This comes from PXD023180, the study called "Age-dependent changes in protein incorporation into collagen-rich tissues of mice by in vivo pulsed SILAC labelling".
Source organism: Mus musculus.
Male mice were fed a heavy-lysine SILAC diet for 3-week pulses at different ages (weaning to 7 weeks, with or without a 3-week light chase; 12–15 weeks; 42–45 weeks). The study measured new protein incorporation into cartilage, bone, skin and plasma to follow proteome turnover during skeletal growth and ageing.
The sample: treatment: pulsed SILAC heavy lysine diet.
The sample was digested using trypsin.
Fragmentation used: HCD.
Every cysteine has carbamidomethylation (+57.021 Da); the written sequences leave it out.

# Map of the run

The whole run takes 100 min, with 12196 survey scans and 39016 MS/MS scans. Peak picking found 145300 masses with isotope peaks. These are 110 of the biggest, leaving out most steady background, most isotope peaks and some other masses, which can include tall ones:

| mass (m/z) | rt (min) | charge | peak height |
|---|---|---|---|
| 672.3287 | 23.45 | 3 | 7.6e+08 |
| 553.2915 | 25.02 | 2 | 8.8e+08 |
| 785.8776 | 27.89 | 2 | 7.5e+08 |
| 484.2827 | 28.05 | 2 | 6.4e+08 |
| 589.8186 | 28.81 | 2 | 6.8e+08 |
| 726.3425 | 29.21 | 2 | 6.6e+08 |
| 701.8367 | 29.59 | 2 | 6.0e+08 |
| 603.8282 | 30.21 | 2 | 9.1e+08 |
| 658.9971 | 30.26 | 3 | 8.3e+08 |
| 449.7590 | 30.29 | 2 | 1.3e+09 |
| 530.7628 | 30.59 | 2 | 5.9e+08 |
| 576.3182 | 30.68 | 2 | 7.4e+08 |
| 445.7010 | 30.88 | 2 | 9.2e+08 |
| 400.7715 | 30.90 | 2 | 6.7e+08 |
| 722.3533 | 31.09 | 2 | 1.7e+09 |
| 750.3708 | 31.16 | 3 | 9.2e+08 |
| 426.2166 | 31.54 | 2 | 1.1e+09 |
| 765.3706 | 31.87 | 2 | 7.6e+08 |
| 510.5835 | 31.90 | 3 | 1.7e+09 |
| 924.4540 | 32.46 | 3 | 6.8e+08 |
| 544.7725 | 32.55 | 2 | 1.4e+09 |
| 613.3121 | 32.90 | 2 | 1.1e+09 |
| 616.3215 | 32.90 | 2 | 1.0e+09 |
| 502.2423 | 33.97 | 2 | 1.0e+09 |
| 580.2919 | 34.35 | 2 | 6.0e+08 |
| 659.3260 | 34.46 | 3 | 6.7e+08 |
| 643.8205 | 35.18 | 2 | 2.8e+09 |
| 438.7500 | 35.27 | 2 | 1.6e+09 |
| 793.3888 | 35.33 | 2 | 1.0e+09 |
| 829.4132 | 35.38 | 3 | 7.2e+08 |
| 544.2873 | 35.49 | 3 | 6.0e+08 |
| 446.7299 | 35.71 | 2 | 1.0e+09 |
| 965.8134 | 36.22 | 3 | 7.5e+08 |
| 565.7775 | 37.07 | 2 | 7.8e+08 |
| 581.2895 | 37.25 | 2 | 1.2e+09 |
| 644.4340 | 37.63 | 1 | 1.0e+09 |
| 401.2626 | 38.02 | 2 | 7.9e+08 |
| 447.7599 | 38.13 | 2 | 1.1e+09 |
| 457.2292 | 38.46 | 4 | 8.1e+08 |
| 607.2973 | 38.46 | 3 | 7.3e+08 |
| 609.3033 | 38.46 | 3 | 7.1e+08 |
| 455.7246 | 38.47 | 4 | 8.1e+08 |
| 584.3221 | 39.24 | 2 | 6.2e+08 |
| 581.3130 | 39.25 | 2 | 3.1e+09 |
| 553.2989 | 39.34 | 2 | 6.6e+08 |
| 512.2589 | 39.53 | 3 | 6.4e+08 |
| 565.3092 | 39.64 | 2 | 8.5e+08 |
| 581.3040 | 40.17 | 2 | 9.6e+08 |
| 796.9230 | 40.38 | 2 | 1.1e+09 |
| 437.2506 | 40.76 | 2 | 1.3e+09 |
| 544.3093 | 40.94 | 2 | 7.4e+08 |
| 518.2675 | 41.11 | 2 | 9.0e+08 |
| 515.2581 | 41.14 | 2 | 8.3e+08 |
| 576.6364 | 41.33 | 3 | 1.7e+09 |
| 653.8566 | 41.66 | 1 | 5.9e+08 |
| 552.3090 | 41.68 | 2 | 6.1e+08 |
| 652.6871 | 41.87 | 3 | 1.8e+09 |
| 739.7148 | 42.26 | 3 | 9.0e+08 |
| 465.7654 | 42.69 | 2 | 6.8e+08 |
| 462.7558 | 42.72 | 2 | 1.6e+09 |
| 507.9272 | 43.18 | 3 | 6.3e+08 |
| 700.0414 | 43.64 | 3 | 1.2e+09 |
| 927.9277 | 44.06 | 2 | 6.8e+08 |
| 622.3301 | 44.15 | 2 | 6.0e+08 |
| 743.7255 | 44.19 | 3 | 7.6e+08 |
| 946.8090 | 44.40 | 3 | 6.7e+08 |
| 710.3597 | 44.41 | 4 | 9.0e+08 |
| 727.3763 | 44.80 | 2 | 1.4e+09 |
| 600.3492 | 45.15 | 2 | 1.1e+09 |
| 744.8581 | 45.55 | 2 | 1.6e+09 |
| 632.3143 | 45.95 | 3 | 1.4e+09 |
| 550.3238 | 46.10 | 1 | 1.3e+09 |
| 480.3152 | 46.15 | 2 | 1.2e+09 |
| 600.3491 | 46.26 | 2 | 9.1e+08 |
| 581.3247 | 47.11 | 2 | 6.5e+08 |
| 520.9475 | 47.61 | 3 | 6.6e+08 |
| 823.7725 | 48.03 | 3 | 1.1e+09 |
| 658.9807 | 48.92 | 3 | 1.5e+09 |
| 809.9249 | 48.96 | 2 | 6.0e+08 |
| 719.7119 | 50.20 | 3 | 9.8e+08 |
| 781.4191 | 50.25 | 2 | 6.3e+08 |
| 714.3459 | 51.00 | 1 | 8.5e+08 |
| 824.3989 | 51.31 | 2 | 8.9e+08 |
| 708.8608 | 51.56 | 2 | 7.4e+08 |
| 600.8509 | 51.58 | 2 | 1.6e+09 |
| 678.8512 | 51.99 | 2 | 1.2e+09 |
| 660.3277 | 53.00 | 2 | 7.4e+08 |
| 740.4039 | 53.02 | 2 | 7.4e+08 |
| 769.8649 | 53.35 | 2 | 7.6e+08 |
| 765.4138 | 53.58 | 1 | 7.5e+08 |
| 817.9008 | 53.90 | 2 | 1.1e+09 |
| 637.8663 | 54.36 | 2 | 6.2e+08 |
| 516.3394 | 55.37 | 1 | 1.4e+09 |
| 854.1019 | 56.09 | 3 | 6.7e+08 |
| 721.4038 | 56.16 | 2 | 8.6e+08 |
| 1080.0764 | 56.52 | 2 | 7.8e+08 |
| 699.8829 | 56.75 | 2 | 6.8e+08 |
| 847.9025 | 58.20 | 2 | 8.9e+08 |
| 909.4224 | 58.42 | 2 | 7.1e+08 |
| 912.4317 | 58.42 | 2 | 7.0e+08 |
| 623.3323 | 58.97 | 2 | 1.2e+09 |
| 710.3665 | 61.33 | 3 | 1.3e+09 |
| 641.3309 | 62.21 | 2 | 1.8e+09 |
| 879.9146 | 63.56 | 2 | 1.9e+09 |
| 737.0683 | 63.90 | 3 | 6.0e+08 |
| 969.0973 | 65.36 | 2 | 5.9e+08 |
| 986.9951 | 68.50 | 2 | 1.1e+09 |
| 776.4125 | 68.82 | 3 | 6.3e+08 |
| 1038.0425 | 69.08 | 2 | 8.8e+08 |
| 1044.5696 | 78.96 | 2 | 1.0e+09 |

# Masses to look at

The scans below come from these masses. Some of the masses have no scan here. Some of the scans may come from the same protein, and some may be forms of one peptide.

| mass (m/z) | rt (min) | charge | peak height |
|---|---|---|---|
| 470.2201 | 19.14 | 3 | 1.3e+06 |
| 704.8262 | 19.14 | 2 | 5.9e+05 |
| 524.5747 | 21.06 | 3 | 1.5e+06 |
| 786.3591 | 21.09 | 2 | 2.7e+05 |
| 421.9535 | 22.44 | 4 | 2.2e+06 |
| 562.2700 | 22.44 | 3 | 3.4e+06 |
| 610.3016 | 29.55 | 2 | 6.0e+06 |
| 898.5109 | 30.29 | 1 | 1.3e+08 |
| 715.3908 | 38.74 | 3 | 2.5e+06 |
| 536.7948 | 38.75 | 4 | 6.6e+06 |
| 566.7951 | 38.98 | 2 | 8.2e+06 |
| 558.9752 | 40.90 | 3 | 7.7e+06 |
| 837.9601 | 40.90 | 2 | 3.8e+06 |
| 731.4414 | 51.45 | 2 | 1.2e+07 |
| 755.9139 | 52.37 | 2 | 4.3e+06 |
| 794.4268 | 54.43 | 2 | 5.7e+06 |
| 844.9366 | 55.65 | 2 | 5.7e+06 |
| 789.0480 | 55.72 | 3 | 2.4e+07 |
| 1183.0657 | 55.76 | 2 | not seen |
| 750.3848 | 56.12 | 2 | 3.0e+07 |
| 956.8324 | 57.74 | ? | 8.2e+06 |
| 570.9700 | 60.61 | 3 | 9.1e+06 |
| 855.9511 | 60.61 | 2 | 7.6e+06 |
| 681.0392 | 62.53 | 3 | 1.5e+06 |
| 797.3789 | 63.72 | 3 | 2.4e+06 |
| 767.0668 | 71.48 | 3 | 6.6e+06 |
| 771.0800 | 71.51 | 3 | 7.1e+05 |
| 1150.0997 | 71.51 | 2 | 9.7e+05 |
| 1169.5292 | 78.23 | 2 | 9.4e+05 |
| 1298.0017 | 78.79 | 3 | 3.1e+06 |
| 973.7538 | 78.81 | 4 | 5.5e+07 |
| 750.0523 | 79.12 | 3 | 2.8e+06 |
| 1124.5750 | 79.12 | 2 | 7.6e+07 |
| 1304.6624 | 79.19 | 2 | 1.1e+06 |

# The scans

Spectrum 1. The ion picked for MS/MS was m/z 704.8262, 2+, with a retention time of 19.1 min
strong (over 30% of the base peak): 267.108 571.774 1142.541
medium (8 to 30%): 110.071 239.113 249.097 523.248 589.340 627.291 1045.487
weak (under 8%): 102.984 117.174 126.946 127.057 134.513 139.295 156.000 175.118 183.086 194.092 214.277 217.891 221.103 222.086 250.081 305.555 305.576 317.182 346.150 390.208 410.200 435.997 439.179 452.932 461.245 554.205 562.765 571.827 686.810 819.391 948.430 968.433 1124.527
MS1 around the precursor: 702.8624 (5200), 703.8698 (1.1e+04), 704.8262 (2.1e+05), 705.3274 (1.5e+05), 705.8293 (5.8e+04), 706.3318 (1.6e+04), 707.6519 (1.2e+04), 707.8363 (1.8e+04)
Explained peaks: 175.118 (y1), 390.208 (y3), 461.245 (y4), 589.340 (y5), 819.391 (y7), 410.200 (y7²⁺), 948.430 (y8), 1045.487 (y9), 523.248 (y9²⁺), 1142.541 (y10), 571.774 (y10²⁺), 267.108 (b2), 1124.527 (y10-H2O), 562.765 (y10-H2O²⁺), 627.291 (y11-H2O²⁺), 249.097 (b2-H2O), 346.150 (b3-H2O), 239.113 (a2), 439.179 (int(PPED)), 554.205 (int(PPEDD)), 110.071 (imm H)
Possible sequences:
* HEPPEDDKASQR - 99%

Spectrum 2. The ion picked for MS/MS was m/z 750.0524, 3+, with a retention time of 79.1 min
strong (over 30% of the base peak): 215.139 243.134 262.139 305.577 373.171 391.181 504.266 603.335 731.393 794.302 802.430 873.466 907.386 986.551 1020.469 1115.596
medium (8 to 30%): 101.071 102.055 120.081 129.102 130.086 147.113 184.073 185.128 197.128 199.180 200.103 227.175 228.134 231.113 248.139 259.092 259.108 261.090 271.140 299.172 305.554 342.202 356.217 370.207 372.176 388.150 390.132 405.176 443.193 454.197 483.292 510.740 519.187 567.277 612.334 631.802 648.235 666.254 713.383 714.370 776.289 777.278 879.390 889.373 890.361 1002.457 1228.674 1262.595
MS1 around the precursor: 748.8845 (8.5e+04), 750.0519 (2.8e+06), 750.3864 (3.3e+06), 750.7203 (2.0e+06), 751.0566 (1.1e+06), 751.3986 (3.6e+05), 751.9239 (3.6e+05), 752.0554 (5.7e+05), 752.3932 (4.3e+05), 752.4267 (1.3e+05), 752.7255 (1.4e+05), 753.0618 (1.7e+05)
Explained peaks: 147.113 (y1), 262.139 (y2), 391.181 (y3), 504.266 (y4), 603.335 (y5), 731.393 (y6), 802.430 (y7), 873.466 (y8), 986.551 (y9), 1115.596 (y10), 1228.674 (y11), 405.176 (b3), 794.302 (b6), 907.386 (b7), 1020.469 (b8), 1262.595 (b10), 129.102 (y1-H2O), 130.086 (y1-NH3), 373.171 (y3-H2O), 713.383 (y6-H2O), 714.370 (y6-NH3), 259.108 (b2-NH3), 388.150 (b3-NH3), 519.187 (b4-NH3), 648.235 (b5-NH3), 776.289 (b6-H2O), 777.278 (b6-NH3), 889.373 (b7-H2O), 890.361 (b7-NH3), 1002.457 (b8-H2O), 101.071 (a1), 248.139 (a2), 879.390 (a7), 185.128 (int(LA)), 199.180 (int(LI-CO)), 200.103 (int(AQ)), 215.139 (int(EL-CO)), 227.175 (int(LI)), 228.134 (int(QV)), 243.134 (int(EL)), 259.092 (int(EE)), 261.090 (int(EM)), 271.140 (int(AAQ)), 299.172 (int(AQV)), 342.202 (int(VLE)), 356.217 (int(ELI)), 370.207 (int(AAQV)), 372.176 (int(EEL)), 390.132 (int(EME)), 102.055 (imm E), 120.081 (imm F)
Possible sequences:
* QFEMEELILELAAQVLEDK - 99%

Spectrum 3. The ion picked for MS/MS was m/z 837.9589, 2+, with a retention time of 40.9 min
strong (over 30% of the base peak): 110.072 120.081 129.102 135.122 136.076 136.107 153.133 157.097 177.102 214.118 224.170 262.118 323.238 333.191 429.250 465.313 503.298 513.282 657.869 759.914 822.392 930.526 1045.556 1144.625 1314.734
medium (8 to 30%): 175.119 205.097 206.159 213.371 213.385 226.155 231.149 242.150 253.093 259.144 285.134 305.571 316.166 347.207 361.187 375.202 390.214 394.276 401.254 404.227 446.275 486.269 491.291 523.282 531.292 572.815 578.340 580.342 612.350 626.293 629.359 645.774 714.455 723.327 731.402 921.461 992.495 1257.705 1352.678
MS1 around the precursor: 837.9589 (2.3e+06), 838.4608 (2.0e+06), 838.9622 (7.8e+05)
Explained peaks: 153.133 (y1), 224.170 (y2), 323.238 (y3), 394.276 (y4), 465.313 (y5), 580.342 (y6), 714.455 (y7), 930.526 (y9), 1045.556 (y10), 523.282 (y10²⁺), 1144.625 (y11), 572.815 (y11²⁺), 1257.705 (y12), 629.359 (y12²⁺), 1314.734 (y13), 657.869 (y13²⁺), 731.402 (y14²⁺), 759.914 (y15²⁺), 157.097 (b2), 214.118 (b3), 361.187 (b4), 531.292 (b6), 1352.678 (b14), 135.122 (y1-H2O), 136.107 (y1-NH3), 206.159 (y2-H2O), 513.282 (b6-H2O), 612.350 (b7-H2O), 129.102 (a2), 333.191 (a4), 503.298 (a6), 177.102 (int(GF-CO)), 205.097 (int(GF)), 242.150 (int(AAV)), 262.118 (int(GFG)), 375.202 (int(GFGL)), 120.081 (imm F)
Possible sequences:
* GVGFGLVDSEK[+6.0201]DAAVAK[+6.0201] - 99%

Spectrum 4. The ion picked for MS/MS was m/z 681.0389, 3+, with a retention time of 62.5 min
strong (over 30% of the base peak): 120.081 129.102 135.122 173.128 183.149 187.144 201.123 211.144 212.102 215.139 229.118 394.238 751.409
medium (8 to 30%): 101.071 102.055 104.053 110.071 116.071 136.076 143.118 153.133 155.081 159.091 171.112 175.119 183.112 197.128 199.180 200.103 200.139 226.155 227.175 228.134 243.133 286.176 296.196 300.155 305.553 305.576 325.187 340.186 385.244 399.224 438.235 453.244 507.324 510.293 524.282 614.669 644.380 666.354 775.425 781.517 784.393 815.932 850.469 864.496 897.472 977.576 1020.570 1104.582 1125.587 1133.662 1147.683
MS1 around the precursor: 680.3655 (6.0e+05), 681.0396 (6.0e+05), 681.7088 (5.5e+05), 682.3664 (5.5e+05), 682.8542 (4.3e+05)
Explained peaks: 153.133 (y1), 394.238 (y4), 507.324 (y5), 644.380 (y6), 775.425 (y7), 1104.582 (y10), 666.354 (y12²⁺), 751.409 (y14²⁺), 815.932 (y15²⁺), 201.123 (b2), 135.122 (y1-H2O), 183.112 (b2-H2O), 173.128 (a2), 300.155 (int(LEG)), 340.186 (int(PLE)), 399.224 (int(EGLV)), 510.293 (int(PLEGL)), 101.071 (imm Q), 102.055 (imm E), 104.053 (imm M), 110.071 (imm H)
Possible sequences:
* SIPLEGLVQSELMHLPSGK[+6.0201] - 99%

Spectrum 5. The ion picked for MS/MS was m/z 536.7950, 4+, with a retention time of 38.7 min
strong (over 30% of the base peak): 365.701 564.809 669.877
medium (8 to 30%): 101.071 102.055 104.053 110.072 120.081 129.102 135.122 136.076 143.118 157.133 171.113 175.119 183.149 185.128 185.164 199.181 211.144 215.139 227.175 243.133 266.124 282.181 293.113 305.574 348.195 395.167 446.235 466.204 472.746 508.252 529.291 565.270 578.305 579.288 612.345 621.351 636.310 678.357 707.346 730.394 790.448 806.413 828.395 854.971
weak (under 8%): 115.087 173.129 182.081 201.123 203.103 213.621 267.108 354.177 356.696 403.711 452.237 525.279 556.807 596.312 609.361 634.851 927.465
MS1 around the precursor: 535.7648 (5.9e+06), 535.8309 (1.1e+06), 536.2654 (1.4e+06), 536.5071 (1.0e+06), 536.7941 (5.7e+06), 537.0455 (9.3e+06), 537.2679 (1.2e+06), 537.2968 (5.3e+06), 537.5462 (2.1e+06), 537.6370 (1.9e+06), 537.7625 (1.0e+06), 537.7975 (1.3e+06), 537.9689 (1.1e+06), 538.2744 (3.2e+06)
Explained peaks: 175.119 (y1), 446.235 (y4), 730.394 (y6), 365.701 (y6²⁺), 472.746 (y8²⁺), 529.291 (y9²⁺), 564.809 (y10²⁺), 621.351 (y11²⁺), 669.877 (y12²⁺), 790.448 (y14²⁺), 854.971 (y15²⁺), 171.113 (b2), 565.270 (b6), 678.357 (b7), 806.413 (b8), 403.711 (b8²⁺), 452.237 (b9²⁺), 356.696 (y6-H2O²⁺), 828.395 (y7-NH3), 927.465 (y8-NH3), 612.345 (y11-H2O²⁺), 143.118 (a2), 157.133 (int(LA-CO)), 183.149 (int(PL-CO)), 185.128 (int(LA)), 211.144 (int(PL)), 215.139 (int(EL-CO)), 243.133 (int(EL)), 266.124 (int(AGH)), 267.108 (int(HE)), 282.181 (int(PLA)), 395.167 (int(AGHE)), 508.252 (int(HELQ)), 609.361 (int(PLAIVD)), 101.071 (imm Q), 102.055 (imm E), 110.072 (imm H)
Possible sequences:
* VAAGHELQPLAIVDQRPSSR - 99%

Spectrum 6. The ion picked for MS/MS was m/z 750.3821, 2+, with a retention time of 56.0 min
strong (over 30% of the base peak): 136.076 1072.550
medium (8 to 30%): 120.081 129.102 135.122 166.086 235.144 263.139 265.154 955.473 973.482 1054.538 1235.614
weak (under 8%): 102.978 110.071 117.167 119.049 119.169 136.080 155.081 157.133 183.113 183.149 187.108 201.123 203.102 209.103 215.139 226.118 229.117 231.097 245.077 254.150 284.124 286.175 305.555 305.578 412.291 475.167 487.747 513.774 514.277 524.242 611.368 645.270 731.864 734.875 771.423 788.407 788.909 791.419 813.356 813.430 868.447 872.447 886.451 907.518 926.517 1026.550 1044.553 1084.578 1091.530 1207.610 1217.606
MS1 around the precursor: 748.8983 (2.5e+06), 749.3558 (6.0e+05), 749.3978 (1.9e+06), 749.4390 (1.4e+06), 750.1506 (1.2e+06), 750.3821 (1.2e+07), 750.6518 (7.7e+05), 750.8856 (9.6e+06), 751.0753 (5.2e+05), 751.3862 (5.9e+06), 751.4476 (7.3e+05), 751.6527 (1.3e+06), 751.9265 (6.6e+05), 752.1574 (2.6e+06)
Explained peaks: 166.086 (y1), 265.154 (y2), 412.291 (b4), 771.423 (b7), 886.451 (b8), 973.482 (b9), 1072.550 (b10), 1235.614 (b11), 868.447 (b8-H2O), 955.473 (b9-H2O), 1054.538 (b10-H2O), 1217.606 (b11-H2O), 1044.553 (a10), 1207.610 (a11), 187.108 (int(SV)), 203.102 (int(TE-CO)), 215.139 (int(LT)), 231.097 (int(TE)), 235.144 (int(VY-CO)), 245.077 (int(ED)), 263.139 (int(VY)), 475.167 (int(TEED)), 120.081 (imm F), 136.076 (imm Y)
Possible sequences:
* KLGLTEEDSVYVF - 99%

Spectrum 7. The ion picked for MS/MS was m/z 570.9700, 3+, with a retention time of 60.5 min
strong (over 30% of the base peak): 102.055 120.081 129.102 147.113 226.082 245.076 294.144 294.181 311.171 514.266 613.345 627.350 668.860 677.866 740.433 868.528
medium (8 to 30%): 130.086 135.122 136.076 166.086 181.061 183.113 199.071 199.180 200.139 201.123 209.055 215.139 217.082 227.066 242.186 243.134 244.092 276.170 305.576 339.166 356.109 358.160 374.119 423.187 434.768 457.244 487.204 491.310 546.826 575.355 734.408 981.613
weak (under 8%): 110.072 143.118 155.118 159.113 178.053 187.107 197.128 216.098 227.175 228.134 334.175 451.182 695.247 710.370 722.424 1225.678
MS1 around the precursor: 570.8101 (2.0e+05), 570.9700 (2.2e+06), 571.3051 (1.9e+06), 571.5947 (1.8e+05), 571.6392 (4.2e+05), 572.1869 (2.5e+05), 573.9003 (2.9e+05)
Explained peaks: 147.113 (y1), 294.181 (y2), 457.244 (y3), 514.266 (y4), 627.350 (y5), 740.433 (y6), 868.528 (y7), 434.768 (y7²⁺), 981.613 (y8), 491.310 (y8²⁺), 1225.678 (y10), 613.345 (y10²⁺), 677.866 (y11²⁺), 734.408 (y12²⁺), 244.092 (b2), 129.102 (y1-H2O), 130.086 (y1-NH3), 276.170 (y2-H2O), 546.826 (y9-H2O²⁺), 668.860 (y11-H2O²⁺), 226.082 (b2-H2O), 227.066 (b2-NH3), 339.166 (b3-H2O), 102.055 (a1), 216.098 (a2), 199.180 (int(LI-CO)), 200.139 (int(NI-CO)), 215.139 (int(IE-CO)), 217.082 (int(ED-CO)), 227.175 (int(LI)), 228.134 (int(NI)), 242.186 (int(IK)), 243.134 (int(IE)), 245.076 (int(ED)), 334.175 (int(IGY)), 356.109 (int(EDE-H2O)), 358.160 (int(IED)), 374.119 (int(EDE)), 487.204 (int(IEDE)), 120.081 (imm F), 136.076 (imm Y)
Possible sequences:
* ENIEDEIKLIGYFK - 99%

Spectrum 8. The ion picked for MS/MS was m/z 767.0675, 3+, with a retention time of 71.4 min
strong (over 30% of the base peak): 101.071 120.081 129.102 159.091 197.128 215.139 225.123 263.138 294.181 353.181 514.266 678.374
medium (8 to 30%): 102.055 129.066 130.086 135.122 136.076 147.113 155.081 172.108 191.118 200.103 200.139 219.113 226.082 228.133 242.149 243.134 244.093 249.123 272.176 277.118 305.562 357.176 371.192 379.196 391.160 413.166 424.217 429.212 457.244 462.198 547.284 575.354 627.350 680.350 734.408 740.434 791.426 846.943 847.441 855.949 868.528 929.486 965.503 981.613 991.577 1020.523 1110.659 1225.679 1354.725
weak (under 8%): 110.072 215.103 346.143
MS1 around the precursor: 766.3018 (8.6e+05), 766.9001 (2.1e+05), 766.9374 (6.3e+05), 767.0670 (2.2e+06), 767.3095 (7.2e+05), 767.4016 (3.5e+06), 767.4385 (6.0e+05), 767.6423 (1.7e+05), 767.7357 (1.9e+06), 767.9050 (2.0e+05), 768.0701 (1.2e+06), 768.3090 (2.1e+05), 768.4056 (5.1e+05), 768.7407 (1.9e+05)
Against scan 7, the neutral mass is about 588.29 Da heavier. The peaks in common include that scan's y3, y4, y5, y6, y7, y8, y10 and y12²⁺.
Explained peaks: 147.113 (y1), 294.181 (y2), 457.244 (y3), 514.266 (y4), 627.350 (y5), 740.434 (y6), 868.528 (y7), 981.613 (y8), 1110.659 (y9), 1225.679 (y10), 1354.725 (y11), 734.408 (y12²⁺), 791.426 (y13²⁺), 855.949 (y14²⁺), 929.486 (y15²⁺), 243.134 (b2), 371.192 (b3), 129.102 (y1-H2O), 130.086 (y1-NH3), 249.123 (y4-NH3²⁺), 846.943 (y14-H2O²⁺), 847.441 (y14-NH3²⁺), 1020.523 (y17-NH3²⁺), 225.123 (b2-H2O), 353.181 (b3-H2O), 424.217 (b4-H2O), 102.055 (a1), 215.139 (a2), 172.108 (int(QA-CO)), 191.118 (int(AF-CO)), 200.103 (int(QA)), 200.139 (int(NI-CO)), 219.113 (int(AF)), 226.082 (int(EN-H2O)), 228.133 (int(NI)), 242.149 (int(LQ)), 244.093 (int(EN)), 277.118 (int(FE)), 357.176 (int(ENI)), 391.160 (int(FEN)), 462.198 (int(AFEN)), 101.071 (imm Q), 120.081 (imm F), 136.076 (imm Y)
Possible sequences:
* ELQAFENIEDEIKLIGYFK - 99%

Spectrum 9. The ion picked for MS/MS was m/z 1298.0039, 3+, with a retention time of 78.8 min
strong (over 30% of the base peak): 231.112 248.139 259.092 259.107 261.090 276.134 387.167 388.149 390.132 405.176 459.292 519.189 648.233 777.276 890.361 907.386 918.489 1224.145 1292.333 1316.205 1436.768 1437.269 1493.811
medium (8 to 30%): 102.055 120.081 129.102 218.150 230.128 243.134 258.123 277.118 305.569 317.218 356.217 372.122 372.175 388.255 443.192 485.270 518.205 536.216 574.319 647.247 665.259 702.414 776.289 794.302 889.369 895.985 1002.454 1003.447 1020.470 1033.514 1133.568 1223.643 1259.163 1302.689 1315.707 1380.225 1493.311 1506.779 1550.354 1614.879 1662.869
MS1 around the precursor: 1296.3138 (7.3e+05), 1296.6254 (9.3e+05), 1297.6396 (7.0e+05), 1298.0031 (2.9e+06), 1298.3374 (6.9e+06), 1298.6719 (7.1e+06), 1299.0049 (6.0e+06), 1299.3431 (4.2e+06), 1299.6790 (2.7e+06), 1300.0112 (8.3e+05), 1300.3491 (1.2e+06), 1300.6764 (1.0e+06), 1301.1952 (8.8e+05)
Compared with scan 2, the neutral mass is about 1643.85 Da heavier. The peaks in common include scan 2's b3, b6, b7 and b8.
Explained peaks: 218.150 (y2), 317.218 (y3), 388.255 (y4), 459.292 (y5), 574.319 (y6), 702.414 (y7), 918.489 (y9), 1033.514 (y10), 1302.689 (y13), 1506.779 (y15), 1662.869 (y17), 895.985 (y18²⁺), 1223.643 (y24²⁺), 1259.163 (y25²⁺), 1315.707 (y26²⁺), 1380.225 (y27²⁺), 1436.768 (y28²⁺), 1493.311 (y29²⁺), 276.134 (b2), 405.176 (b3), 536.216 (b4), 665.259 (b5), 794.302 (b6), 907.386 (b7), 1020.470 (b8), 129.102 (y1-H2O), 258.123 (b2-H2O), 259.107 (b2-NH3), 387.167 (b3-H2O), 388.149 (b3-NH3), 518.205 (b4-H2O), 519.189 (b4-NH3), 647.247 (b5-H2O), 648.233 (b5-NH3), 776.289 (b6-H2O), 777.276 (b6-NH3), 889.369 (b7-H2O), 890.361 (b7-NH3), 1002.454 (b8-H2O), 1003.447 (b8-NH3), 248.139 (a2), 1292.333 (precursor-NH3³⁺), 243.134 (int(EL)), 259.092 (int(EE)), 261.090 (int(EM)), 277.118 (int(FE)), 356.217 (int(ELI)), 372.122 (int(EME-H2O)), 372.175 (int(EEL)), 390.132 (int(EME)), 102.055 (imm E), 120.081 (imm F), 1224.145 (y24²⁺ iso1), 1316.205 (y26²⁺ iso1), 1437.269 (y28²⁺ iso1), 1493.811 (y29²⁺ iso1)
Possible sequences:
* QFEMEELILELAAQVLEDKGVGFGLVDSEKDAAVAK - 99%

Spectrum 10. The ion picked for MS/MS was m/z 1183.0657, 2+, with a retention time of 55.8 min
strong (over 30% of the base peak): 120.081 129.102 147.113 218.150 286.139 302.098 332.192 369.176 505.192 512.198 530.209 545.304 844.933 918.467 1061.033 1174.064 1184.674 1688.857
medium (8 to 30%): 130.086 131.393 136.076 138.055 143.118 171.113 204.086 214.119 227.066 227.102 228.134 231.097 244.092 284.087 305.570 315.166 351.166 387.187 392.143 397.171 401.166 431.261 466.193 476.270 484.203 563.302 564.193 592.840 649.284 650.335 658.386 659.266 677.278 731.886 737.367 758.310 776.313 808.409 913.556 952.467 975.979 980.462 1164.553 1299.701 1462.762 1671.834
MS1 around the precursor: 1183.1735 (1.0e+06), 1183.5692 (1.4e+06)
Explained peaks: 147.113 (y1), 218.150 (y2), 332.192 (y3), 431.261 (y4), 545.304 (y5), 658.386 (y6), 913.556 (y8), 1184.674 (y11), 592.840 (y11²⁺), 1299.701 (y12), 1462.762 (y13), 731.886 (y13²⁺), 1688.857 (y15), 844.933 (y15²⁺), 918.467 (y16²⁺), 975.979 (y17²⁺), 1061.033 (y19²⁺), 302.098 (b3), 530.209 (b5), 677.278 (b6), 129.102 (y1-H2O), 130.086 (y1-NH3), 315.166 (y3-NH3), 1671.834 (y15-NH3), 227.066 (b2-H2O), 284.087 (b3-H2O), 397.171 (b4-H2O), 512.198 (b5-H2O), 659.266 (b6-H2O), 649.284 (a6), 1174.064 (precursor-H2O²⁺), 143.118 (int(GL-CO)), 171.113 (int(GL)), 214.119 (int(NV)), 227.102 (int(PE)), 228.134 (int(IN)), 286.139 (int(DGL)), 401.166 (int(DGLD)), 505.192 (int(PEYD)), 120.081 (imm F), 136.076 (imm Y)
Possible sequences:
* EDGLDFPEYDGVDRVINVNAK - 99%

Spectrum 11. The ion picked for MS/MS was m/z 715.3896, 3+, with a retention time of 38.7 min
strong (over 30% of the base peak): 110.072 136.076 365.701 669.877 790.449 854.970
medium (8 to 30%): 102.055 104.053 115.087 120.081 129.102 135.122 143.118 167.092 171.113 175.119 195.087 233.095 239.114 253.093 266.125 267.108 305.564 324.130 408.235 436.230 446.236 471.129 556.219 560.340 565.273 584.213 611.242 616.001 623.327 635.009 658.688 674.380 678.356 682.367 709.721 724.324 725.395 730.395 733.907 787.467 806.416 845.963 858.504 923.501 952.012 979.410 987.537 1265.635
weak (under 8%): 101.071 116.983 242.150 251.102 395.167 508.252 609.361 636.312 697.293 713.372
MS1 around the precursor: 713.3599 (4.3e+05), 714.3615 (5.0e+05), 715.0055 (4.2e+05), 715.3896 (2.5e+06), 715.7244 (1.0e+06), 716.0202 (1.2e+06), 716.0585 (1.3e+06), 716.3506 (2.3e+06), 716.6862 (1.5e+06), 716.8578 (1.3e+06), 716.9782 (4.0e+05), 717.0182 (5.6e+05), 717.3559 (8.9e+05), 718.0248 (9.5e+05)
The same neutral mass as scan 5, in a different charge state and at about the same time. The peaks in common include that scan's b8, y1, y4, y6, y6²⁺, y12²⁺, y14²⁺ and y15²⁺.
Explained peaks: 175.119 (y1), 446.236 (y4), 730.395 (y6), 365.701 (y6²⁺), 669.877 (y12²⁺), 733.907 (y13²⁺), 790.449 (y14²⁺), 854.970 (y15²⁺), 923.501 (y16²⁺), 952.012 (y17²⁺), 635.009 (y17³⁺), 987.537 (y18²⁺), 658.688 (y18³⁺), 682.367 (y19³⁺), 171.113 (b2), 242.150 (b3), 436.230 (b5), 565.273 (b6), 678.356 (b7), 806.416 (b8), 713.372 (y6-NH3), 725.395 (y13-NH3²⁺), 845.963 (y15-H2O²⁺), 143.118 (a2), 408.235 (a5), 709.721 (precursor-NH3³⁺), 167.092 (int(GH-CO)), 195.087 (int(GH)), 239.114 (int(HE-CO)), 266.125 (int(AGH)), 267.108 (int(HE)), 324.130 (int(GHE)), 395.167 (int(AGHE)), 508.252 (int(HELQ)), 609.361 (int(PLAIVD)), 101.071 (imm Q), 102.055 (imm E), 110.072 (imm H)
Possible sequences:
* VAAGHELQPLAIVDQRPSSR - 99%

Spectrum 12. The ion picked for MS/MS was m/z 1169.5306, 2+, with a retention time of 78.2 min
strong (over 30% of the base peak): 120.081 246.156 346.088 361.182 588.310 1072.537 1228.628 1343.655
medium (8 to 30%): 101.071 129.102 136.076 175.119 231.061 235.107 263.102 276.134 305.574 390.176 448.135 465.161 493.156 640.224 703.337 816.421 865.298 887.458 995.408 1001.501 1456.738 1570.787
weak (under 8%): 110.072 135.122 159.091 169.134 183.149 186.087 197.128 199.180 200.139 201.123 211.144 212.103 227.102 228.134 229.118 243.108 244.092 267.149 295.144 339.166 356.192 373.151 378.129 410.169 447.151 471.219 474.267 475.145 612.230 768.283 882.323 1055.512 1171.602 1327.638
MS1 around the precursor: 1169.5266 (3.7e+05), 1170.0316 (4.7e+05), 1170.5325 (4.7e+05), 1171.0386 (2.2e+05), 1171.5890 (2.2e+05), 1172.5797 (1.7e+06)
Explained peaks: 175.119 (y1), 246.156 (y2), 361.182 (y3), 474.267 (y4), 588.310 (y5), 703.337 (y6), 816.421 (y7), 887.458 (y8), 1001.501 (y9), 1072.537 (y10), 1171.602 (y11), 1228.628 (y12), 1343.655 (y13), 1456.738 (y14), 1570.787 (y15), 231.061 (b2), 346.088 (b3), 493.156 (b4), 640.224 (b5), 768.283 (b6), 882.323 (b7), 995.408 (b8), 1055.512 (y10-NH3), 475.145 (b4-H2O), 865.298 (b7-NH3), 465.161 (a4), 612.230 (a5), 186.087 (int(AN)), 200.139 (int(NL-CO)), 201.123 (int(LD-CO)), 228.134 (int(NL)), 229.118 (int(LD)), 235.107 (int(DF-CO)), 243.108 (int(QN)), 263.102 (int(DF)), 267.149 (int(FF-CO)), 276.134 (int(FQ)), 295.144 (int(FF)), 356.192 (int(QNL)), 378.129 (int(DDF)), 390.176 (int(FQN)), 410.169 (int(DFF)), 471.219 (int(QNLD)), 101.071 (imm Q), 120.081 (imm F)
Possible sequences:
* DDDFFQNLDGVANALDNIDAR - 99%

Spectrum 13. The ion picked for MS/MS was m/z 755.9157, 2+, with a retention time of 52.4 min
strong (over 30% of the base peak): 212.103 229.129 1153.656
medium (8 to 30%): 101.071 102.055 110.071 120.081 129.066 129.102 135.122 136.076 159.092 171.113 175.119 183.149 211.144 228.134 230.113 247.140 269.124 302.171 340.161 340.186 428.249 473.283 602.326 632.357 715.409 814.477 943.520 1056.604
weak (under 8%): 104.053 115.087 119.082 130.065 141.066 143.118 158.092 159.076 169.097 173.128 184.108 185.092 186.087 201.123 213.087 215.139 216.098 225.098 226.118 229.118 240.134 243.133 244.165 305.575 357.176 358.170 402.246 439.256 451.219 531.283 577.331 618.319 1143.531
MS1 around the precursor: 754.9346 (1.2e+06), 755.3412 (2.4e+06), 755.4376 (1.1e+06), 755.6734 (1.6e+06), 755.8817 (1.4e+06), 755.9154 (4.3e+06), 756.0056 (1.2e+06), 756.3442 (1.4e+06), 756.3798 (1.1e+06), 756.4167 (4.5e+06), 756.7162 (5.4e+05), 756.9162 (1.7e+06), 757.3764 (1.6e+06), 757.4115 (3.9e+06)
Explained peaks: 175.119 (y1), 402.246 (y3), 473.283 (y4), 602.326 (y5), 715.409 (y6), 814.477 (y7), 943.520 (y8), 1056.604 (y9), 1153.656 (y10), 577.331 (y10²⁺), 129.066 (b2), 230.113 (b3), 358.170 (b4), 158.092 (y1-NH3), 632.357 (y11-H2O²⁺), 212.103 (b3-H2O), 340.161 (b4-H2O), 101.071 (a2), 141.066 (int(GT-H2O)), 143.118 (int(AV-CO)), 159.076 (int(GT)), 171.113 (int(AV)), 183.149 (int(PL-CO)), 201.123 (int(EV-CO)), 211.144 (int(PL)), 215.139 (int(LE-CO)), 226.118 (int(QP)), 228.134 (int(VQ)), 229.118 (int(EV)), 243.133 (int(LE)), 340.186 (int(PLE)), 439.256 (int(PLEV)), 102.055 (imm E)
Possible sequences:
* AGTQPLEVLEAVQR - 99%

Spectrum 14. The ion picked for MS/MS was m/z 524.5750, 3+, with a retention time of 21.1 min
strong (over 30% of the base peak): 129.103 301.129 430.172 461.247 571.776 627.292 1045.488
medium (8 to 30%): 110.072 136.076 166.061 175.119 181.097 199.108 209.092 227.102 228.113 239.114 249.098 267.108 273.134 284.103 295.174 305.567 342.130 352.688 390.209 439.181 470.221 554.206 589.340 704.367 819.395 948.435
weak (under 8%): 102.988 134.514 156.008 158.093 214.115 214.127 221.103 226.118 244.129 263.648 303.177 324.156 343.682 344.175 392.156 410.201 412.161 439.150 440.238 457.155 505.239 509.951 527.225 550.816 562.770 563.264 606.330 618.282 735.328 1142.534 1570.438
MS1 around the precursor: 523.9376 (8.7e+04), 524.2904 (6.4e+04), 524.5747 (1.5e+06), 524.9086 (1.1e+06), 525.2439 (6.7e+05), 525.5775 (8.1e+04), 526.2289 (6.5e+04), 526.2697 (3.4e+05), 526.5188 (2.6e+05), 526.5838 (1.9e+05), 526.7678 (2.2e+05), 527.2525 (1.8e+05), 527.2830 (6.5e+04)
Relative to scan 1, this peptide measures about 163.07 Da heavier. Shared peaks include scan 1's y4, y5, y7, y7²⁺, y8, y9, y10 and y10²⁺. Shifted by that mass: scan 1's b2 to 430.172 (b3 here).
Explained peaks: 175.119 (y1), 303.177 (y2), 390.209 (y3), 461.247 (y4), 589.340 (y5), 295.174 (y5²⁺), 704.367 (y6), 352.688 (y6²⁺), 819.395 (y7), 410.201 (y7²⁺), 948.435 (y8), 1045.488 (y9), 1142.534 (y10), 571.776 (y10²⁺), 470.221 (y12³⁺), 301.129 (b2), 430.172 (b3), 527.225 (b4), 158.093 (y1-NH3), 343.682 (y6-H2O²⁺), 344.175 (y6-NH3²⁺), 562.770 (y10-H2O²⁺), 563.264 (y10-NH3²⁺), 627.292 (y11-H2O²⁺), 412.161 (b3-H2O), 273.134 (a2), 199.108 (int(EP-CO)), 209.092 (int(EP-H2O)), 227.102 (int(EP)), 239.114 (int(HE-CO)), 244.129 (int(DK)), 249.098 (int(HE-H2O)), 267.108 (int(HE)), 324.156 (int(EPP)), 342.130 (int(PED)), 439.181 (int(PPED)), 457.155 (int(PEDD)), 554.206 (int(PPEDD)), 110.072 (imm H), 136.076 (imm Y)
Possible sequences:
* YHEPPEDDKASQR - 99%

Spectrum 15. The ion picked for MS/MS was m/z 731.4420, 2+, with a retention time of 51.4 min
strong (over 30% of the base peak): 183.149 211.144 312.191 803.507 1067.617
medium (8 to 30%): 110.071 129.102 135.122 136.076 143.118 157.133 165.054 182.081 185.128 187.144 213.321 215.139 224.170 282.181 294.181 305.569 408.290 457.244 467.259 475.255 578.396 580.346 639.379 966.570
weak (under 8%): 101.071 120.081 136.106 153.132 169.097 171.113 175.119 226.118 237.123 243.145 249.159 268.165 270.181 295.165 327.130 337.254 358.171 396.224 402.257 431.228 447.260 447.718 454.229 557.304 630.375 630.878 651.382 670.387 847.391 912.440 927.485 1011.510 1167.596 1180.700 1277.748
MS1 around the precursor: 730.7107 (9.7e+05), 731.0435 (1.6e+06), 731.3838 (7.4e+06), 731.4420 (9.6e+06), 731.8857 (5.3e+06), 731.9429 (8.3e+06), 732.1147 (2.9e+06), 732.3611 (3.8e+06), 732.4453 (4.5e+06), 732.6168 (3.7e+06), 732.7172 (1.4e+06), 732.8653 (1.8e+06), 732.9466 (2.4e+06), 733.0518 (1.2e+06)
Explained peaks: 153.132 (y1), 224.170 (y2), 337.254 (y3), 408.290 (y4), 578.396 (y6), 803.507 (y8), 402.257 (y8²⁺), 966.570 (y9), 1067.617 (y10), 1180.700 (y11), 1277.748 (y12), 639.379 (y12²⁺), 185.128 (b2), 282.181 (b3), 135.122 (y1-H2O), 136.106 (y1-NH3), 630.375 (y12-H2O²⁺), 157.133 (a2), 294.181 (int(PIT-H2O)), 312.191 (int(PIT)), 396.224 (int(PQGL)), 467.259 (int(PQGLA)), 475.255 (int(PITY)), 580.346 (int(PQGLAL)), 101.071 (imm Q), 136.076 (imm Y), 630.878 (y12-H2O²⁺ iso1)
Possible sequences:
* LAPITYPQGLALAK[+6.0201] - 99%

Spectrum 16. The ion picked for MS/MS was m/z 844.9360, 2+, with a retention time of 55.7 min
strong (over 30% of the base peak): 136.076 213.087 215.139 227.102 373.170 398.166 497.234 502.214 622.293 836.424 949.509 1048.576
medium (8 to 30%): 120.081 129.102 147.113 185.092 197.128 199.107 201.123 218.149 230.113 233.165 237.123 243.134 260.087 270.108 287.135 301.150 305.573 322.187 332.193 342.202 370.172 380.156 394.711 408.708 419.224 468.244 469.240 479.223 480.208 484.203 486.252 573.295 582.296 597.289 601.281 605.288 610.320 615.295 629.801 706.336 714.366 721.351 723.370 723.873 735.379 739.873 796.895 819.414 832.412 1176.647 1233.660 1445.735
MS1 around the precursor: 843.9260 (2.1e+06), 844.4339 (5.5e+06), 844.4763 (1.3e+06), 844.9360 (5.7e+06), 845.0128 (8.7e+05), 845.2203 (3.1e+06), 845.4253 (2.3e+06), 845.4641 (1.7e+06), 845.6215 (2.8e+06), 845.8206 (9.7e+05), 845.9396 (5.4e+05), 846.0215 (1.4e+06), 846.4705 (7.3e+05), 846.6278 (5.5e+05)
Explained peaks: 147.113 (y1), 218.149 (y2), 332.193 (y3), 227.102 (b2), 629.801 (b11²⁺), 129.102 (y1-H2O), 201.123 (y2-NH3), 1445.735 (y13-NH3), 723.370 (y13-NH3²⁺), 199.107 (a2), 836.424 (precursor-NH3²⁺), 136.076 (imm Y), 723.873 (y13-NH3²⁺ iso1)
Possible sequences:
* PEYDGVDRVINVNAK - 30%

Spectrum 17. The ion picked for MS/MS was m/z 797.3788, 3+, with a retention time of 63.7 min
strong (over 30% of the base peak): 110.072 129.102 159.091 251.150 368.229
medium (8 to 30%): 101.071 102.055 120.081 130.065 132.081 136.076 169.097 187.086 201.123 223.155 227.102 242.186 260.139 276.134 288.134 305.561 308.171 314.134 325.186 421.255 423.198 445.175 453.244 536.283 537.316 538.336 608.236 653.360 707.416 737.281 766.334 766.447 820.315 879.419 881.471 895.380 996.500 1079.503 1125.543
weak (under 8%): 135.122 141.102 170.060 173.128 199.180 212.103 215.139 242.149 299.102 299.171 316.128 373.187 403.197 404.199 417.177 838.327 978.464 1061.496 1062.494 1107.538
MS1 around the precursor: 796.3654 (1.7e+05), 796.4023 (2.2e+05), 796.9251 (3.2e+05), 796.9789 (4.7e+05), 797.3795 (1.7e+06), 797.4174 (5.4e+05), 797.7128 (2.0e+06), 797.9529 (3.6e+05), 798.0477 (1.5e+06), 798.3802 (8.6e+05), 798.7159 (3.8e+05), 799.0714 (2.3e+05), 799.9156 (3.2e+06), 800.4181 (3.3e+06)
Explained peaks: 368.229 (y3), 538.336 (y5), 653.360 (y6), 766.447 (y7), 881.471 (y8), 996.500 (y9), 1125.543 (y10), 242.186 (b2), 978.464 (b8), 1079.503 (b9), 1107.538 (y10-H2O), 1061.496 (b9-H2O), 308.171 (int(GIH)), 314.134 (int(PES)), 417.177 (int(ETW)), 421.255 (int(GIHI)), 423.198 (int(DGIH)), 445.175 (int(PESM)), 608.236 (int(PESMY)), 737.281 (int(PESMYE)), 102.055 (imm E), 110.072 (imm H), 136.076 (imm Y), 159.091 (imm W), 1062.494 (b9-H2O iso1)
Possible sequences:
* LKPESMYETWEDDLDGIHIV - 99%

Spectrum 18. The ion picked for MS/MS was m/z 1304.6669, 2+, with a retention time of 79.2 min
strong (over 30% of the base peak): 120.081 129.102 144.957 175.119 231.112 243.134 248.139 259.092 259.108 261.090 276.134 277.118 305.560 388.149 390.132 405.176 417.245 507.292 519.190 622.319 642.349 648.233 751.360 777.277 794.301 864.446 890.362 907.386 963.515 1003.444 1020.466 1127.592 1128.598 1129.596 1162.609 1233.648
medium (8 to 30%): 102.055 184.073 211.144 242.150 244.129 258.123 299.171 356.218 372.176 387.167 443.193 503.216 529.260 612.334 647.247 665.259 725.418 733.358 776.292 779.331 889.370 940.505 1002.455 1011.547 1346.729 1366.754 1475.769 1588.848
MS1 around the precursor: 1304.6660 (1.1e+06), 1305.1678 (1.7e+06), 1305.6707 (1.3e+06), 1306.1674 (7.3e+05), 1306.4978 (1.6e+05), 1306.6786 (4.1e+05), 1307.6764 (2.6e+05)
Relative to scan 2, the neutral mass is about 360.18 Da heavier. Shared peaks include scan 2's b3, b6, b7 and b8. Moved by the same mass: scan 2's y1 to 507.292 (y5 here), y2 to 622.319 (y6 here), y3 to 751.360 (y7 here), y4 to 864.446 (y8 here), y5 to 963.515 (y9 here).
Explained peaks: 507.292 (y5), 622.319 (y6), 751.360 (y7), 864.446 (y8), 963.515 (y9), 1162.609 (y11), 1233.648 (y12), 1346.729 (y13), 1475.769 (y14), 1588.848 (y15), 276.134 (b2), 405.176 (b3), 665.259 (b5), 794.301 (b6), 907.386 (b7), 1020.466 (b8), 258.123 (b2-H2O), 259.108 (b2-NH3), 387.167 (b3-H2O), 388.149 (b3-NH3), 519.190 (b4-NH3), 647.247 (b5-H2O), 648.233 (b5-NH3), 776.292 (b6-H2O), 777.277 (b6-NH3), 889.370 (b7-H2O), 890.362 (b7-NH3), 1002.455 (b8-H2O), 1003.444 (b8-NH3), 248.139 (a2), 243.134 (int(EL)), 244.129 (int(DK)), 259.092 (int(EE)), 261.090 (int(EM)), 277.118 (int(FE)), 299.171 (int(AQV)), 356.218 (int(ELI)), 372.176 (int(EEL)), 390.132 (int(EME)), 503.216 (int(MEEL)), 102.055 (imm E), 120.081 (imm F)
Possible sequences:
* QFEMEELILELAAQVLEDKGVGF - 99%

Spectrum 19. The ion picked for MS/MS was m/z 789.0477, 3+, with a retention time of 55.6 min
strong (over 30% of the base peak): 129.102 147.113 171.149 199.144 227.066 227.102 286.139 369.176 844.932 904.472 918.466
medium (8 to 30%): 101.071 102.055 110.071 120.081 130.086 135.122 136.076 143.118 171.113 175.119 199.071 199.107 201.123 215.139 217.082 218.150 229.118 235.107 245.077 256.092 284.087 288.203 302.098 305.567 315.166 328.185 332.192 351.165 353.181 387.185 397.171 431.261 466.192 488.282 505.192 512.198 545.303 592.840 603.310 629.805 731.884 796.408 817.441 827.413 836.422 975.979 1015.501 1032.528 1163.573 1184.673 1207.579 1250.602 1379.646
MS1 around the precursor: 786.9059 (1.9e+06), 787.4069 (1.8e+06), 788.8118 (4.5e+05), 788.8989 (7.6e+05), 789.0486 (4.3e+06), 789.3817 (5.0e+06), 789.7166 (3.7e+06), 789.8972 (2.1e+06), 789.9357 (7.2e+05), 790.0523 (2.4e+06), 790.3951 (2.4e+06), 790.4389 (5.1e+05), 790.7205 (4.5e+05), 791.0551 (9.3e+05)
Same neutral mass as scan 10, in a different charge state and at about the same time. The peaks in common include that scan's y4, y5, y11, y11²⁺, y13²⁺, y15²⁺, y16²⁺ and y17²⁺.
Explained peaks: 147.113 (y1), 218.150 (y2), 332.192 (y3), 431.261 (y4), 545.303 (y5), 1184.673 (y11), 592.840 (y11²⁺), 731.884 (y13²⁺), 796.408 (y14²⁺), 844.932 (y15²⁺), 918.466 (y16²⁺), 975.979 (y17²⁺), 1032.528 (y18²⁺), 245.077 (b2), 302.098 (b3), 129.102 (y1-H2O), 130.086 (y1-NH3), 201.123 (y2-NH3), 315.166 (y3-NH3), 836.422 (y15-NH3²⁺), 227.066 (b2-H2O), 284.087 (b3-H2O), 397.171 (b4-H2O), 512.198 (b5-H2O), 102.055 (a1), 217.082 (a2), 143.118 (int(GL-CO)), 171.113 (int(GL)), 199.107 (int(PE-CO)), 227.102 (int(PE)), 229.118 (int(LD)), 286.139 (int(DGL)), 505.192 (int(PEYD)), 120.081 (imm F), 136.076 (imm Y)
Possible sequences:
* EDGLDFPEYDGVDRVINVNAK - 99%

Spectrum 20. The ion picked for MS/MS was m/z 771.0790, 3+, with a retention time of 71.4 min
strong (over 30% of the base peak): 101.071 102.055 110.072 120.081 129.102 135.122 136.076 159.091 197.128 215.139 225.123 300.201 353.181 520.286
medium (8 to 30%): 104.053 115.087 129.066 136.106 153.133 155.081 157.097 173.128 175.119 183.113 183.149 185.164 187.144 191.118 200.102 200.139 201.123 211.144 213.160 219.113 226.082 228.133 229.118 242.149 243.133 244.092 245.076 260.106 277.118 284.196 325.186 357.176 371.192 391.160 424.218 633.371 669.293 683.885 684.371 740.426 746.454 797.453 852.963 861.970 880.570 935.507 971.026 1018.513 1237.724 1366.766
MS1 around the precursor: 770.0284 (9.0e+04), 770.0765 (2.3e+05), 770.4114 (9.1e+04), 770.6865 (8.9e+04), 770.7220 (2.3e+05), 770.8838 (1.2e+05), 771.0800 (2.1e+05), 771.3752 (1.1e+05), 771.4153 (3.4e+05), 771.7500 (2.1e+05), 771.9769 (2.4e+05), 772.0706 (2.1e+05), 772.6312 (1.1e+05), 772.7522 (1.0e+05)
Against scan 8, the neutral mass is about 12.03 Da heavier. Recurring here: scan 8's b2 and b3. Moved by the same mass, divided by the ion's charge: scan 8's y7 to 880.570, y10 to 1237.724, y11 to 1366.766, y12²⁺ to 740.426, y13²⁺ to 797.453.
Explained peaks: 153.133 (y1), 300.201 (y2), 520.286 (y4), 633.371 (y5), 746.454 (y6), 880.570 (y7), 1237.724 (y10), 1366.766 (y11), 683.885 (y11²⁺), 740.426 (y12²⁺), 797.453 (y13²⁺), 861.970 (y14²⁺), 935.507 (y15²⁺), 971.026 (y16²⁺), 243.133 (b2), 371.192 (b3), 135.122 (y1-H2O), 136.106 (y1-NH3), 852.963 (y14-H2O²⁺), 225.123 (b2-H2O), 353.181 (b3-H2O), 424.218 (b4-H2O), 102.055 (a1), 215.139 (a2), 191.118 (int(AF-CO)), 200.102 (int(QA)), 200.139 (int(NI-CO)), 219.113 (int(AF)), 226.082 (int(EN-H2O)), 228.133 (int(NI)), 242.149 (int(LQ)), 244.092 (int(EN)), 245.076 (int(ED)), 277.118 (int(FE)), 284.196 (int(LIG)), 357.176 (int(ENI)), 391.160 (int(FEN)), 101.071 (imm Q), 120.081 (imm F), 136.076 (imm Y)
Possible sequences:
* ELQAFENIEDEIK[+6.0201]LIGYFK[+6.0201] - 99%

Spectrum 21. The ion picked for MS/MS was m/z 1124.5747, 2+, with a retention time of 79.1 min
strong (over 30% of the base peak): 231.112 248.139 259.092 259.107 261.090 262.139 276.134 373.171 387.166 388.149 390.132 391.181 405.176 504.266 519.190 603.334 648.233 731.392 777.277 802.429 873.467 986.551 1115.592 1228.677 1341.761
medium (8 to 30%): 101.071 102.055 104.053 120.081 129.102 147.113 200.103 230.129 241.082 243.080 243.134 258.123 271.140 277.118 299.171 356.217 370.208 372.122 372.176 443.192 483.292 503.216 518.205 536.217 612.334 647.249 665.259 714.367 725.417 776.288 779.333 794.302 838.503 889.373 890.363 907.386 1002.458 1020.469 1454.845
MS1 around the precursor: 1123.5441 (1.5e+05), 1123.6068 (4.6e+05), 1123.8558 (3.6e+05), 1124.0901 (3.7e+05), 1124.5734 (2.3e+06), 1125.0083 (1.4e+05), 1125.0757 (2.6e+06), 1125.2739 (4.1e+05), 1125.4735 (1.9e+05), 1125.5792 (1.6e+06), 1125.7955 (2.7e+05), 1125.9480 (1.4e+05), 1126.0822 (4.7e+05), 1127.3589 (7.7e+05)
The same neutral mass as scan 2, at another charge and at about the same time. The peaks in common include scan 2's y4, y5, y6, y7, y8, y9, y10 and y11.
Explained peaks: 147.113 (y1), 262.139 (y2), 391.181 (y3), 504.266 (y4), 603.334 (y5), 731.392 (y6), 802.429 (y7), 873.467 (y8), 986.551 (y9), 1115.592 (y10), 1228.677 (y11), 1341.761 (y12), 1454.845 (y13), 276.134 (b2), 405.176 (b3), 536.217 (b4), 665.259 (b5), 794.302 (b6), 907.386 (b7), 1020.469 (b8), 129.102 (y1-H2O), 373.171 (y3-H2O), 714.367 (y6-NH3), 258.123 (b2-H2O), 259.107 (b2-NH3), 387.166 (b3-H2O), 388.149 (b3-NH3), 518.205 (b4-H2O), 519.190 (b4-NH3), 647.249 (b5-H2O), 648.233 (b5-NH3), 776.288 (b6-H2O), 777.277 (b6-NH3), 889.373 (b7-H2O), 890.363 (b7-NH3), 1002.458 (b8-H2O), 101.071 (a1), 248.139 (a2), 200.103 (int(AQ)), 241.082 (int(EE-H2O)), 243.080 (int(EM-H2O)), 243.134 (int(EL)), 259.092 (int(EE)), 261.090 (int(EM)), 271.140 (int(AAQ)), 277.118 (int(FE)), 299.171 (int(AQV)), 356.217 (int(ELI)), 370.208 (int(AAQV)), 372.122 (int(EME-H2O)), 372.176 (int(EEL)), 390.132 (int(EME)), 503.216 (int(MEEL)), 102.055 (imm E), 104.053 (imm M), 120.081 (imm F)
Possible sequences:
* QFEMEELILELAAQVLEDK - 99%

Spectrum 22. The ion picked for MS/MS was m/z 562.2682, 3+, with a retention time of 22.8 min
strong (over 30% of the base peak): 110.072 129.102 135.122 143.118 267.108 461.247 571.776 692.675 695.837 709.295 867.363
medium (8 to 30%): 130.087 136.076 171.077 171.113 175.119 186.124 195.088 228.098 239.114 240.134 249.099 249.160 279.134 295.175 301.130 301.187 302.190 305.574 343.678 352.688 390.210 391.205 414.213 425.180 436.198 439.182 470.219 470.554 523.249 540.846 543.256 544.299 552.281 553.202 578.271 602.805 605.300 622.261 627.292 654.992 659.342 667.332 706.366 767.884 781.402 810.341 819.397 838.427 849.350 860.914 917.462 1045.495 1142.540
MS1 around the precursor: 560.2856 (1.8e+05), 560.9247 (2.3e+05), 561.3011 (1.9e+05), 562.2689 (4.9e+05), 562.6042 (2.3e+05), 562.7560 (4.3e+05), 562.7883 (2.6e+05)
Compared with scan 14, the neutral mass is about 113.08 Da heavier. Recurring here: that scan's y4, y5²⁺, y6²⁺, y7, y9, y10, y10²⁺ and y12³⁺. Moved by the same mass: scan 14's b2 to 414.213 (b3 here), b3 to 543.256 (b4 here).
Explained peaks: 175.119 (y1), 390.210 (y3), 461.247 (y4), 295.175 (y5²⁺), 352.688 (y6²⁺), 819.397 (y7), 1045.495 (y9), 523.249 (y9²⁺), 1142.540 (y10), 571.776 (y10²⁺), 470.219 (y12³⁺), 414.213 (b3), 543.256 (b4), 627.292 (y11-H2O²⁺), 249.160 (a2), 439.182 (int(PPED)), 110.072 (imm H), 136.076 (imm Y), 470.554 (y12³⁺ iso1)
Possible sequences:
* LYHEPPEDDKASQR - 99%

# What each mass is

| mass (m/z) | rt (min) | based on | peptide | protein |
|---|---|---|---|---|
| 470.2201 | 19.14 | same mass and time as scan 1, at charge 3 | HEPPEDDKASQR | Casq1 |
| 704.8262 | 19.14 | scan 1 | HEPPEDDKASQR | Casq1 |
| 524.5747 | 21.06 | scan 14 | YHEPPEDDKASQR | Casq1 |
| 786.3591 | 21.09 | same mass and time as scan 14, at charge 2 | YHEPPEDDKASQR | Casq1 |
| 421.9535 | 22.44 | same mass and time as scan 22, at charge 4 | LYHEPPEDDKASQR | Casq1 |
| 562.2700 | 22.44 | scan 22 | LYHEPPEDDKASQR | Casq1 |
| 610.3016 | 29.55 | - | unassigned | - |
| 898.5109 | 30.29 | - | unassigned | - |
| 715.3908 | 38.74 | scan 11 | VAAGHELQPLAIVDQRPSSR | Gja1 |
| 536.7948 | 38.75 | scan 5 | VAAGHELQPLAIVDQRPSSR | Gja1 |
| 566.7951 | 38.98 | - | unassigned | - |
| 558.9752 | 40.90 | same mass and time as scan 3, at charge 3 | GVGFGLVDSEK[+6.0201]DAAVAK[+6.0201] | Casq1 |
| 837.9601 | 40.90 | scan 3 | GVGFGLVDSEK[+6.0201]DAAVAK[+6.0201] | Casq1 |
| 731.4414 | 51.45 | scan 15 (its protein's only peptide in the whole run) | LAPITYPQGLALAK[+6.0201] | Rac2 (rests on one peptide) |
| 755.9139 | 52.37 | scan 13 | AGTQPLEVLEAVQR | Uba1 |
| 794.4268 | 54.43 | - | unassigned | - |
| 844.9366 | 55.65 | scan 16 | PEYDGVDRVINVNAK (only a guess) | Casq1, if the peptide is right |
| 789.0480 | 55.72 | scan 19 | EDGLDFPEYDGVDRVINVNAK | Casq1 |
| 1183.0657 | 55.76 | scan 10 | EDGLDFPEYDGVDRVINVNAK | Casq1 |
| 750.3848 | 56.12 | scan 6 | KLGLTEEDSVYVF | Casq1 |
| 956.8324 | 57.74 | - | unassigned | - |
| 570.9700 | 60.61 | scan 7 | ENIEDEIKLIGYFK | Casq1 |
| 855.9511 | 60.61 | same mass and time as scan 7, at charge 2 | ENIEDEIKLIGYFK | Casq1 |
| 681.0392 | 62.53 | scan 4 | SIPLEGLVQSELMHLPSGK[+6.0201] | Farsa |
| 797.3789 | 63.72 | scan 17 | LKPESMYETWEDDLDGIHIV | Casq1 |
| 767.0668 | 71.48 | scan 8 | ELQAFENIEDEIKLIGYFK | Casq1 |
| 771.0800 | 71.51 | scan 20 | ELQAFENIEDEIK[+6.0201]LIGYFK[+6.0201] | Casq1 |
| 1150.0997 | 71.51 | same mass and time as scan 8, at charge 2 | ELQAFENIEDEIKLIGYFK | Casq1 |
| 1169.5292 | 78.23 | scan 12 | DDDFFQNLDGVANALDNIDAR | Uba1 |
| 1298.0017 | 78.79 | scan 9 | QFEMEELILELAAQVLEDKGVGFGLVDSEKDAAVAK | Casq1 |
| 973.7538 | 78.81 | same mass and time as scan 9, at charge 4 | QFEMEELILELAAQVLEDKGVGFGLVDSEKDAAVAK | Casq1 |
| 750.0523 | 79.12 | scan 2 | QFEMEELILELAAQVLEDK | Casq1 |
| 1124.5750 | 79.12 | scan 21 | QFEMEELILELAAQVLEDK | Casq1 |
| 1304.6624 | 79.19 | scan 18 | QFEMEELILELAAQVLEDKGVGF | Casq1 |

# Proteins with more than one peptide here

- Scans 1, 2, 3, 6, 7, 8, 9, 10, 14, 17, 18, 19, 20, 21 and 22: 12 peptides of Calsequestrin-1 (Casq1, O09165). These scans cover residues 35-55, 70-132, 169-187 and 267-286 of its 405 residues. Scan 16 may belong here too.
- Scans 12 and 13: 2 peptides of Ubiquitin-like modifier-activating enzyme 1 (Uba1, Q02053). These scans cover residues 561-581 and 680-693 of its 1058 residues.